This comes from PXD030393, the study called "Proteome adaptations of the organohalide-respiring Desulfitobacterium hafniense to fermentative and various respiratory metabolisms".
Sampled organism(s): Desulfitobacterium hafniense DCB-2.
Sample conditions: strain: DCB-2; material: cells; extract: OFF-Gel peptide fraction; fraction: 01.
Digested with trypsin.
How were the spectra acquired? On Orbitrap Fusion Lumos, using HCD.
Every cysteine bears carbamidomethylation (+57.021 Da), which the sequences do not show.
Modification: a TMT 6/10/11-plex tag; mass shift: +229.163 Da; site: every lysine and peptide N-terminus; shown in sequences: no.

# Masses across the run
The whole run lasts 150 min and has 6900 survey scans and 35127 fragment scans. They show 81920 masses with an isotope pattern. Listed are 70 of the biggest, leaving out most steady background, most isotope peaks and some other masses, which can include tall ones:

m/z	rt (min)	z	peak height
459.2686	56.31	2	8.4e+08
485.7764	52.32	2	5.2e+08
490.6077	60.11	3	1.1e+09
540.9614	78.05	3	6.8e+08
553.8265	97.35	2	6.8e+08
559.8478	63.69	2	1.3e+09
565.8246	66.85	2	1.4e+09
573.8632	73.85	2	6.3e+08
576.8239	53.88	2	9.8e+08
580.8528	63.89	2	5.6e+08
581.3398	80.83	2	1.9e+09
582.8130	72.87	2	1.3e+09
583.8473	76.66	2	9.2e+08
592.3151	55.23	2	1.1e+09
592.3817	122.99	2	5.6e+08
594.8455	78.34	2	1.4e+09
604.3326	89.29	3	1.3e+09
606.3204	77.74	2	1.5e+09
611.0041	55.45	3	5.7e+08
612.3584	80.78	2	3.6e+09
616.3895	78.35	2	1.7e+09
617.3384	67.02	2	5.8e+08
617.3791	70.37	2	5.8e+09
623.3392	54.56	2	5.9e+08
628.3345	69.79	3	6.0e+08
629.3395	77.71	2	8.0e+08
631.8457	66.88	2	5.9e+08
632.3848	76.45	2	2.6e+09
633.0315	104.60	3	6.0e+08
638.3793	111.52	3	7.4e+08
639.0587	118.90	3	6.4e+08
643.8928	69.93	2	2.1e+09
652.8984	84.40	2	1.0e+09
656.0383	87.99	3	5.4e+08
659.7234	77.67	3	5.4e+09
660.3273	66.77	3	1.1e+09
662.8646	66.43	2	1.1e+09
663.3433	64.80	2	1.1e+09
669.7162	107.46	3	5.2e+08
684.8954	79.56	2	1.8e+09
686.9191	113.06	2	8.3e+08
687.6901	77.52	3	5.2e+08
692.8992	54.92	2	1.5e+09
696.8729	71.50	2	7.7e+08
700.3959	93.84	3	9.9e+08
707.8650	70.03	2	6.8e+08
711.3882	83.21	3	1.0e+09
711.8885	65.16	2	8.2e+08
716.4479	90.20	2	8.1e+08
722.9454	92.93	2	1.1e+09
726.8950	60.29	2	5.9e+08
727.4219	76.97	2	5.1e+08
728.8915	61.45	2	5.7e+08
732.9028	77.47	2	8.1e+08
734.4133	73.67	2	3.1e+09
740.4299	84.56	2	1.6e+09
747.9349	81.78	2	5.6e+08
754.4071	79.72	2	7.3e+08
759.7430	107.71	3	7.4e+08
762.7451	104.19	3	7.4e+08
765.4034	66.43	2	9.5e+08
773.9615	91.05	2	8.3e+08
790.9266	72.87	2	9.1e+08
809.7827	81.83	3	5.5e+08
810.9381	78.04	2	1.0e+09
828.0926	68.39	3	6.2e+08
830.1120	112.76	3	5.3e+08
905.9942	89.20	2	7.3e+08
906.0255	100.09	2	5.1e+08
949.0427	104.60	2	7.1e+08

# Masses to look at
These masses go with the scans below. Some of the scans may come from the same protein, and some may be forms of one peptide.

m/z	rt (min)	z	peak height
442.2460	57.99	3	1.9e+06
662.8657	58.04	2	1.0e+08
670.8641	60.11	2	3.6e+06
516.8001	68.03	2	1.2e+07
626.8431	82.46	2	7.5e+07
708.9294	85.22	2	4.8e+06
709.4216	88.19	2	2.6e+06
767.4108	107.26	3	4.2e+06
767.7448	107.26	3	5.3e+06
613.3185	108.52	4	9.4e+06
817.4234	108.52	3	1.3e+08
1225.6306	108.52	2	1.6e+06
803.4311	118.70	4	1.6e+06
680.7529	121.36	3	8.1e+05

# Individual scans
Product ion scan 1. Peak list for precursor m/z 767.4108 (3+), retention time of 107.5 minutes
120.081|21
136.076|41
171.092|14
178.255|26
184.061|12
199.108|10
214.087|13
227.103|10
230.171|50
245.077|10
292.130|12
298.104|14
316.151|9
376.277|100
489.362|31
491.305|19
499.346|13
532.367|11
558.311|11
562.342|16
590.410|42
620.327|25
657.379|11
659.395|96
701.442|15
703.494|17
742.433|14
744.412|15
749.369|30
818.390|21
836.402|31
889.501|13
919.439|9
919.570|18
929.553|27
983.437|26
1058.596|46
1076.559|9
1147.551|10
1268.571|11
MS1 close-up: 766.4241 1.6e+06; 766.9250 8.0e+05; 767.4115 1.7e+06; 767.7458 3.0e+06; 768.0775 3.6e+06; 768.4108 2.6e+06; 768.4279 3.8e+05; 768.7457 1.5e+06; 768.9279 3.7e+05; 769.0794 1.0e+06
Peptide call: NFEESM(ox)LDGLSELTIK (prob. 0.99)
Source protein: Citrate synthase (Dhaf_0903, B8FY79)
Peak identities: immonium F (120.08), intact tag (230.17), y1 (376.28), y2 (489.36), y3 (590.41), b3 (620.33), y10 2+ (659.40), y4 (703.49), b4 (749.37), b5-H2O (818.39), b5 (836.40), b6-CH4SO (919.44), y6 (919.57), b6 (983.44), b8-CH4SO (1147.55), b9 (1268.57)

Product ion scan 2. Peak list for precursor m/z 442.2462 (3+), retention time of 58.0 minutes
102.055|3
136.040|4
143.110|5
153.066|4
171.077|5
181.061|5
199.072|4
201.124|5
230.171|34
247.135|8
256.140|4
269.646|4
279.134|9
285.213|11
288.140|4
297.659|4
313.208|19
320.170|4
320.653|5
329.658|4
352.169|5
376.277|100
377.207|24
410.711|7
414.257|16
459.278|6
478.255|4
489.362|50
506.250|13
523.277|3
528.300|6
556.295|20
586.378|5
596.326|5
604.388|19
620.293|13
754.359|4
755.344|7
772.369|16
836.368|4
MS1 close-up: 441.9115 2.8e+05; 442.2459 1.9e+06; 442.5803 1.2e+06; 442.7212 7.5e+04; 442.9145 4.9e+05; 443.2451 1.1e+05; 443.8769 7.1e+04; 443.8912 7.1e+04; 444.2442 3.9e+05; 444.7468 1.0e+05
Peptide call: M(ox)ENTDLK (prob. 0.99)
Source protein: Citrate synthase (Dhaf_0903, B8FY79)
Peak identities: immonium E (102.06), intact tag (230.17), y1 (376.28), b1 (377.21), a2 (478.26), y2 (489.36), b2 (506.25), b3-CH4SO (556.30), y3-H2O (586.38), y3 (604.39), b3 (620.29), b5-CH4SO (772.37), b5 (836.37)

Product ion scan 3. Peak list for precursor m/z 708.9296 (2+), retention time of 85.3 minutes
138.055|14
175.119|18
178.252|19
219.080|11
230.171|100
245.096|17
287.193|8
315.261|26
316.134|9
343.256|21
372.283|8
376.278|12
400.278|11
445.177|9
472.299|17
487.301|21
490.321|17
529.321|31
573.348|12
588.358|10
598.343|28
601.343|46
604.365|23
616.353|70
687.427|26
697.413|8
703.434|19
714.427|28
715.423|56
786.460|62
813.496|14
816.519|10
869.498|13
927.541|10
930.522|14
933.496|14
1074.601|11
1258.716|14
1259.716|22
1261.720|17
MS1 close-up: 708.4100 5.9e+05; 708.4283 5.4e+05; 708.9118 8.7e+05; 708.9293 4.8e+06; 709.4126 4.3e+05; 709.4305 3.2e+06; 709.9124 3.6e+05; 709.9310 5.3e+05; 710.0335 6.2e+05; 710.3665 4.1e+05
Peptide call: IEEIVNGGK (prob. 0.99)
Source protein: Citrate synthase (Dhaf_0903, B8FY79)
Peak identities: intact tag (230.17), a1 (315.26), b1 (343.26), y1 (376.28), b2 (472.30), y3 (490.32), a3 (573.35), b3 (601.34), y4 (604.37), y5 (703.43), b4 (714.43), b5 (813.50), y6 (816.52), b6 (927.54), y8 (1074.60)

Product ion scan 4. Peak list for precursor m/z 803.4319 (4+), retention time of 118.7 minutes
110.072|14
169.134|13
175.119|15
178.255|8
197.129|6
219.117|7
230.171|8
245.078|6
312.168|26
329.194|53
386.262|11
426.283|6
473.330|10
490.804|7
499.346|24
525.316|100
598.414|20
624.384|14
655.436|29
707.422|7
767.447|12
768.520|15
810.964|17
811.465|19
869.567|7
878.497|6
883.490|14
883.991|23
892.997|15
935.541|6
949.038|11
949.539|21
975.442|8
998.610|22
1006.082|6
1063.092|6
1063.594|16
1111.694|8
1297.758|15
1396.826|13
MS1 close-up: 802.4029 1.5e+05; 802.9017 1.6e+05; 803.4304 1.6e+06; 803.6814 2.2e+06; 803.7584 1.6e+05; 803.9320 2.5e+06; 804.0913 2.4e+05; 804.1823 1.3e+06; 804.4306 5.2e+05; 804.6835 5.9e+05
Peptide call: GVLVGLTEIGEVHSYIIDEGEM(ox)VPVPGR (prob. 0.99)
Source protein: Citrate synthase (Dhaf_0903, B8FY79)
Peak identities: immonium H (110.07), internal VP-CO (169.13), y1 (175.12), internal VP (197.13), intact tag (230.17), internal DE (245.08), y3-NH3 (312.17), y3 (329.19), b2 (386.26), b3 (499.35), y5 (525.32), b4 (598.41), y6 (624.38), b5 (655.44), y7-CH4SO (707.42), b13 2+ (767.45), b6 (768.52), b14 2+ (810.96), b14 2+ isotope (811.47), b7 (869.57), b15-H2O 2+ (883.49), b15-H2O 2+ isotope (883.99), b16 2+ (949.04), b16 2+ isotope (949.54), b8 (998.61), b18 2+ (1063.09), b18 2+ isotope (1063.59), b9 (1111.69), b11 (1297.76), b12 (1396.83)

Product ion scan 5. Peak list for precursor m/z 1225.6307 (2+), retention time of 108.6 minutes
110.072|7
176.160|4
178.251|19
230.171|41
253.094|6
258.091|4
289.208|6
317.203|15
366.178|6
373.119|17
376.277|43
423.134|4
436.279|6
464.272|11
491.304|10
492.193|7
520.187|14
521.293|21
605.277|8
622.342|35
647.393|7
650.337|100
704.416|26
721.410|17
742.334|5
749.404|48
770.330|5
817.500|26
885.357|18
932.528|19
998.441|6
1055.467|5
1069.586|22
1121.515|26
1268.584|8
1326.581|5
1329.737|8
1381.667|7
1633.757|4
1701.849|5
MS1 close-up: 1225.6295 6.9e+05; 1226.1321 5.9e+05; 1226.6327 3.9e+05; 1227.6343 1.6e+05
Peptide call: SFGEVPCDFLHDIGGVDK (prob. 0.99)
Source protein: NADH-quinone oxidoreductase subunit C (nuoC, B8FRK5)
Peak identities: immonium H (110.07), intact tag (230.17), internal HD (253.09), internal PC (258.09), a1 (289.21), b1 (317.20), internal LHD (366.18), internal PCD (373.12), y1 (376.28), internal CDF (423.13), a2 (436.28), b2 (464.27), y2 (491.30), internal PCDF (520.19), b3 (521.29), a4 (622.34), y4 (647.39), b4 (650.34), y5 (704.42), a5 (721.41), b5 (749.40), internal PCDFLH (770.33), y6 (817.50), y7 (932.53), y8 (1069.59), b8 (1121.52), b9 (1268.58), y10 (1329.74), b10 (1381.67), b12 (1633.76), y13 (1701.85)

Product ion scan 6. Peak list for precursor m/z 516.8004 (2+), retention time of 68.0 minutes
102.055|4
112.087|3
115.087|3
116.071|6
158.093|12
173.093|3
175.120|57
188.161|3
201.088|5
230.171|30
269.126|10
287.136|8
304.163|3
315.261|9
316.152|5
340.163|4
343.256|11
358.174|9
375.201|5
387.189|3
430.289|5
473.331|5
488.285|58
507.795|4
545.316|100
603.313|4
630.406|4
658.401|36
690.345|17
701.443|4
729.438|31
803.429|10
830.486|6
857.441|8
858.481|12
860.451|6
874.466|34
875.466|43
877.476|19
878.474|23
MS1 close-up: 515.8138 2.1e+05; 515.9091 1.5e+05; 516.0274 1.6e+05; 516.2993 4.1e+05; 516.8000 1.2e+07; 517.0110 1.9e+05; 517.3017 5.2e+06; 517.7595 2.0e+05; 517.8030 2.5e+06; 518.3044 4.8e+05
Peptide call: LSDIAER (prob. 0.99)
Source protein: Formate C-acetyltransferase (Dhaf_0366, B8G1R0)
Peak identities: immonium E (102.06), immonium R-NH3 (112.09), y1-NH3 (158.09), internal AE-CO (173.09), y1 (175.12), internal AE (201.09), intact tag (230.17), y2-NH3 (287.14), y2 (304.16), a1 (315.26), internal SDI (316.15), b1 (343.26), y3-NH3 (358.17), y3 (375.20), internal SDIA (387.19), b2 (430.29), y4 (488.29), precursor-H2O 2+ (507.80), b3 (545.32), y5 (603.31), a4 (630.41), b4 (658.40), y6 (690.35), a5 (701.44), b5 (729.44), a6 (830.49), b6 (858.48)

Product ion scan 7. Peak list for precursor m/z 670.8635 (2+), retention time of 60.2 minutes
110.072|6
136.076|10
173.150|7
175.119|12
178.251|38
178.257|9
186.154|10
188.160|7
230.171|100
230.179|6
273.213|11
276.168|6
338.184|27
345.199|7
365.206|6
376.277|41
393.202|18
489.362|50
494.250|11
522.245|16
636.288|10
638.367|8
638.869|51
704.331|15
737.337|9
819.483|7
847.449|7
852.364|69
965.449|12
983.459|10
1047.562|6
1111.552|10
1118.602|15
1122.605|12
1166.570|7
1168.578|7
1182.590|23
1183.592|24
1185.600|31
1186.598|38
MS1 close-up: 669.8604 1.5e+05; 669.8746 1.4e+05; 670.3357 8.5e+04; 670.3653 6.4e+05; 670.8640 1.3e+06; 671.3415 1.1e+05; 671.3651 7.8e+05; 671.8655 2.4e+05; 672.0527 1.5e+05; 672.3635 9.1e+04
Against scan 2, this peptide measures about 16.00 Da heavier. Recurring here: that scan's y1 and y2. Moved by the same mass: that scan's b1 to 393.20, b2 to 522.25, b3 to 636.29, b5 to 852.36.
Peptide call: M(diox)ENTDLK (prob. 0.90)
Source protein: Citrate synthase (Dhaf_0903, B8FY79)
Peak identities: intact tag (230.17), a1 (365.21), y1 (376.28), b1 (393.20), y2 (489.36), a2 (494.25), b2 (522.25), b3 (636.29), b4 (737.34), y5 (819.48), b5 (852.36), b6 (965.45)

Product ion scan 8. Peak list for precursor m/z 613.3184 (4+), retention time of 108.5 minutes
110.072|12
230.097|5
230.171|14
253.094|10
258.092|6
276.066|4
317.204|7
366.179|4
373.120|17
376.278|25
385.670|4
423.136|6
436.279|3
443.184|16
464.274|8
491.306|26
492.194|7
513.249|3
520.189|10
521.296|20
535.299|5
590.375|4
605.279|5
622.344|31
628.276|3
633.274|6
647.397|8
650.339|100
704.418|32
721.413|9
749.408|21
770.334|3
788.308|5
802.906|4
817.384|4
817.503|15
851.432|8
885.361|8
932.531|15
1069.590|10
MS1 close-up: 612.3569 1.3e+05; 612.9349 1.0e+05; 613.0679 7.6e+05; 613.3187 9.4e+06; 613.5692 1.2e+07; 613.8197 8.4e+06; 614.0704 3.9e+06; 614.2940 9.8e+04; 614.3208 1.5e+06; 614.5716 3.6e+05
Same neutral mass as scan 5, at another charge and at about the same time. The peaks in common include scan 5's b5, y1, y2, y4, y5, y6, y7 and y8.
Peptide call: SFGEVPCDFLHDIGGVDK (prob. 0.99)
Source protein: NADH-quinone oxidoreductase subunit C (nuoC, B8FRK5)
Peak identities: immonium H (110.07), internal PC-CO (230.10), intact tag (230.17), internal HD (253.09), internal PC (258.09), internal CD (276.07), b1 (317.20), internal LHD (366.18), internal PCD (373.12), y1 (376.28), internal CDF (423.14), a2 (436.28), b2 (464.27), y2 (491.31), internal DFLH (513.25), internal PCDF (520.19), b3 (521.30), y8 2+ (535.30), y3 (590.38), a4 (622.34), internal PCDFL (633.27), y4 (647.40), b4 (650.34), y5 (704.42), a5 (721.41), b5 (749.41), internal PCDFLH (770.33), y12 2+ (802.91), b12 2+ (817.38), y6 (817.50), y13 2+ (851.43), y7 (932.53), y8 (1069.59)

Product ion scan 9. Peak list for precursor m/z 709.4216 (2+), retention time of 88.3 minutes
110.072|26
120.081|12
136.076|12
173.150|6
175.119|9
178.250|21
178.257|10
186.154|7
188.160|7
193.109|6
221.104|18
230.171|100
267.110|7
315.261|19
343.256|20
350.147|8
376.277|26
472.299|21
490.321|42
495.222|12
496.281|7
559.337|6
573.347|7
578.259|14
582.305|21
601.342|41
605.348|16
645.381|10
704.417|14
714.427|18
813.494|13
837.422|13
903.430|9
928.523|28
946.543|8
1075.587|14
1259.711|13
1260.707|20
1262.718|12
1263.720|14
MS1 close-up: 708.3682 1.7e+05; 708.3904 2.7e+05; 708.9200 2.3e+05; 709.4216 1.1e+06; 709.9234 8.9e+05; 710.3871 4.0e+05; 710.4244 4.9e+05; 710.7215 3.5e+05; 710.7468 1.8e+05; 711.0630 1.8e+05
Compared with scan 3, the neutral mass is about 0.98 Da heavier. The peaks in common include scan 3's b1, b2, b3, b4, b5, y1 and y3. Moved by the same mass: scan 3's b6 to 928.52, y4 to 605.35, y5 to 704.42, y8 to 1075.59.
Peptide call: IEEIVN(deam)GGK (prob. 0.99)
Source protein: Citrate synthase (Dhaf_0903, B8FY79)
Peak identities: intact tag (230.17), a1 (315.26), b1 (343.26), y1 (376.28), b2 (472.30), y3 (490.32), a3 (573.35), b3 (601.34), y4 (605.35), y5 (704.42), b4 (714.43), b5 (813.49), b6 (928.52), y7 (946.54), y8 (1075.59)

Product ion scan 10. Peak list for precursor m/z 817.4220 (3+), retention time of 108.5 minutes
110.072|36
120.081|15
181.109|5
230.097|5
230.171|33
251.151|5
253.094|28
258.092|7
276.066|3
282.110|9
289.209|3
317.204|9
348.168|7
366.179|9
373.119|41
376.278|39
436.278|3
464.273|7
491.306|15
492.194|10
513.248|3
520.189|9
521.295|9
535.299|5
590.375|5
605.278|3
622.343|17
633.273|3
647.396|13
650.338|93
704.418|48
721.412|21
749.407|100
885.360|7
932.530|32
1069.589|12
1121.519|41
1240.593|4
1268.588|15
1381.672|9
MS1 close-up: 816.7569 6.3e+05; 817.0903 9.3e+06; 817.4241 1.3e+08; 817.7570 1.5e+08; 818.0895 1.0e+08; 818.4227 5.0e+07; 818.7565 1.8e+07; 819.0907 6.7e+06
Same neutral mass as scan 8, in a different charge state and at about the same time. The peaks in common include scan 8's y1, y2, y3, y4, y5, y7, y8 and y8 2+.
Peptide call: SFGEVPCDFLHDIGGVDK (prob. 0.99)
Source protein: NADH-quinone oxidoreductase subunit C (nuoC, B8FRK5)
Peak identities: immonium H (110.07), immonium F (120.08), internal PC-CO (230.10), intact tag (230.17), internal LH (251.15), internal HD (253.09), internal PC (258.09), internal CD (276.07), a1 (289.21), b1 (317.20), internal LHD (366.18), internal PCD (373.12), y1 (376.28), a2 (436.28), b2 (464.27), y2 (491.31), internal DFLH (513.25), internal PCDF (520.19), b3 (521.30), y8 2+ (535.30), y3 (590.38), a4 (622.34), internal PCDFL (633.27), y4 (647.40), b4 (650.34), y5 (704.42), a5 (721.41), b5 (749.41), y7 (932.53), y8 (1069.59), b8 (1121.52), a9 (1240.59), b9 (1268.59), b10 (1381.67)

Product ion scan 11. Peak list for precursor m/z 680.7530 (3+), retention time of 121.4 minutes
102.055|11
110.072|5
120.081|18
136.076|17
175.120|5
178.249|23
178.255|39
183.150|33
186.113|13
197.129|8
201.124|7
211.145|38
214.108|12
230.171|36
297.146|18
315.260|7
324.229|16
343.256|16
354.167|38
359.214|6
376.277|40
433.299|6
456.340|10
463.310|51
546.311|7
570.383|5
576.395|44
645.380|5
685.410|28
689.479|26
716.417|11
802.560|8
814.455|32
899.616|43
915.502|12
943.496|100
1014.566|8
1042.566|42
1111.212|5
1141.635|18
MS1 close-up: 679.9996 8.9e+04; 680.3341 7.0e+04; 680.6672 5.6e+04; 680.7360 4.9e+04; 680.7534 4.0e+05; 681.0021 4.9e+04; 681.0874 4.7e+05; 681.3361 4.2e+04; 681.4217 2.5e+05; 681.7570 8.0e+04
Peptide call: LINDEEVVPLLLSK (prob. 0.99)
Source protein: Formate C-acetyltransferase (Dhaf_0366, B8G1R0)
Peak identities: immonium E (102.06), internal PL-CO (183.15), internal VP (197.13), internal LS (201.12), internal PL (211.15), intact tag (230.17), a1 (315.26), internal PLL (324.23), b1 (343.26), y1 (376.28), b2 (456.34), y2 (463.31), b3 (570.38), y3 (576.40), b4 (685.41), y4 (689.48), y5 (802.56), b5 (814.46), y6 (899.62), a6 (915.50), b6 (943.50), a7 (1014.57), b7 (1042.57), b8 (1141.64)

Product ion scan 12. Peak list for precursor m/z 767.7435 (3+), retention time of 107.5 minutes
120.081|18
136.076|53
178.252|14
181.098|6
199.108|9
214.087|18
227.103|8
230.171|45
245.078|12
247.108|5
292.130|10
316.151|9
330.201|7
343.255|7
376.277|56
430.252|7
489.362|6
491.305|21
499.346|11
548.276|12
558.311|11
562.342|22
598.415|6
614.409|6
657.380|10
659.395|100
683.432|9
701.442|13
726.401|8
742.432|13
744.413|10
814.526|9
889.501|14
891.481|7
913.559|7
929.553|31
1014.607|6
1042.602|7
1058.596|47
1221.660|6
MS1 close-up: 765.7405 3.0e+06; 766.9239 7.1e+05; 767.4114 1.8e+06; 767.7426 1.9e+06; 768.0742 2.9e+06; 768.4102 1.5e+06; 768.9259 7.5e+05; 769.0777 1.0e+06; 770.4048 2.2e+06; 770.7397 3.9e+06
Peptide call: no confident match

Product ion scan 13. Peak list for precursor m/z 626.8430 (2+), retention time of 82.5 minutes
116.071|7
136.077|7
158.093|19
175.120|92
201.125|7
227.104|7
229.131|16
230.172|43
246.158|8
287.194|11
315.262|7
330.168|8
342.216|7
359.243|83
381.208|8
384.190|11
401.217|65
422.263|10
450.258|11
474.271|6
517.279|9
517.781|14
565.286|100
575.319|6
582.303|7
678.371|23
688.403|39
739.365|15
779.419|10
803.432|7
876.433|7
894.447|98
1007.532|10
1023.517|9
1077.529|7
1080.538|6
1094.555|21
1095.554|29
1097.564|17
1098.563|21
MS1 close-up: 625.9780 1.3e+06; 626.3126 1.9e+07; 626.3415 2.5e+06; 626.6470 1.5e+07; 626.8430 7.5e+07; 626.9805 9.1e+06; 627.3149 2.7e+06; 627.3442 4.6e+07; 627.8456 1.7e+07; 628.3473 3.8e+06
Peptide call: GYDITDLAR (prob. 0.99)
Source protein: Citrate synthase (Dhaf_0903, B8FY79)
Peak identities: immonium Y (136.08), y1-NH3 (158.09), y1 (175.12), y2-NH3 (229.13), intact tag (230.17), y2 (246.16), b1 (287.19), internal DIT (330.17), y3-NH3 (342.22), y3 (359.24), a2 (422.26), b2 (450.26), y4 (474.27), b3 (565.29), y5 (575.32), b4 (678.37), y6 (688.40), b5 (779.42), y7 (803.43), b6-H2O (876.43), b6 (894.45), b7 (1007.53)

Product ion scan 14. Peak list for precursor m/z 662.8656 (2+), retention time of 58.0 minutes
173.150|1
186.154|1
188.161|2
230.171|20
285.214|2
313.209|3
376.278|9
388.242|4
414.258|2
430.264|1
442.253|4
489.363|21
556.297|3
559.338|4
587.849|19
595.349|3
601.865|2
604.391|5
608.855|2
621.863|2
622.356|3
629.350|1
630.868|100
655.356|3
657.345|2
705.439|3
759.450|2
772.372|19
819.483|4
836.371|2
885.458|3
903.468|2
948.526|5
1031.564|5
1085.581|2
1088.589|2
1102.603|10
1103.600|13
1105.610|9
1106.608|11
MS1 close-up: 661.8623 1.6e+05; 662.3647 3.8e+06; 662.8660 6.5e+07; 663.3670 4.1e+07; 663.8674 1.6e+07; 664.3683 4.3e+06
Same neutral mass as scan 2, in a different charge state and at about the same time. The peaks in common include scan 2's b5, y1, y2 and y3.
Peptide call: M(ox)ENTDLK (prob. 0.99)
Source protein: Citrate synthase (Dhaf_0903, B8FY79)
Peak identities: intact tag (230.17), y1 (376.28), b2-CH4SO (442.25), y2 (489.36), b3-CH4SO (556.30), y3 (604.39), precursor-CH4SO 2+ (630.87), b4-CH4SO (657.35), y4 (705.44), b5-CH4SO (772.37), y5 (819.48), b5 (836.37), b6-CH4SO (885.46), y6 (948.53)

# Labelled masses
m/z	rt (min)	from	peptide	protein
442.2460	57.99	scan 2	M(ox)ENTDLK	Citrate synthase (B8FY79)
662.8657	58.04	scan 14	M(ox)ENTDLK	Citrate synthase (B8FY79)
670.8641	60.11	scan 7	M(diox)ENTDLK	Citrate synthase (B8FY79)
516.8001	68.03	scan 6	LSDIAER	Formate C-acetyltransferase (B8G1R0)
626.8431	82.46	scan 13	GYDITDLAR	Citrate synthase (B8FY79)
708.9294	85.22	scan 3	IEEIVNGGK	Citrate synthase (B8FY79)
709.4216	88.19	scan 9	IEEIVN(deam)GGK	Citrate synthase (B8FY79)
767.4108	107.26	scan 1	NFEESM(ox)LDGLSELTIK	Citrate synthase (B8FY79)
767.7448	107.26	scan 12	unlabelled	-
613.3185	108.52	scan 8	SFGEVPCDFLHDIGGVDK	nuoC
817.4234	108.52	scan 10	SFGEVPCDFLHDIGGVDK	nuoC
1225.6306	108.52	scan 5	SFGEVPCDFLHDIGGVDK	nuoC
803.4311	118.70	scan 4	GVLVGLTEIGEVHSYIIDEGEM(ox)VPVPGR	Citrate synthase (B8FY79)
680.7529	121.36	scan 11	LINDEEVVPLLLSK	Formate C-acetyltransferase (B8G1R0)

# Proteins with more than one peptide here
- Scans 1, 2, 3, 4, 7, 9, 13 and 14: 5 peptides of Citrate synthase (Dhaf_0903, B8FY79). These scans cover residues 1-23, 48-75, 80-88 and 426-434 of its 455 residues.
- Scans 6 and 11: 2 peptides of Formate C-acetyltransferase (Dhaf_0366, B8G1R0). These scans cover residues 267-273 and 435-448 of its 825 residues.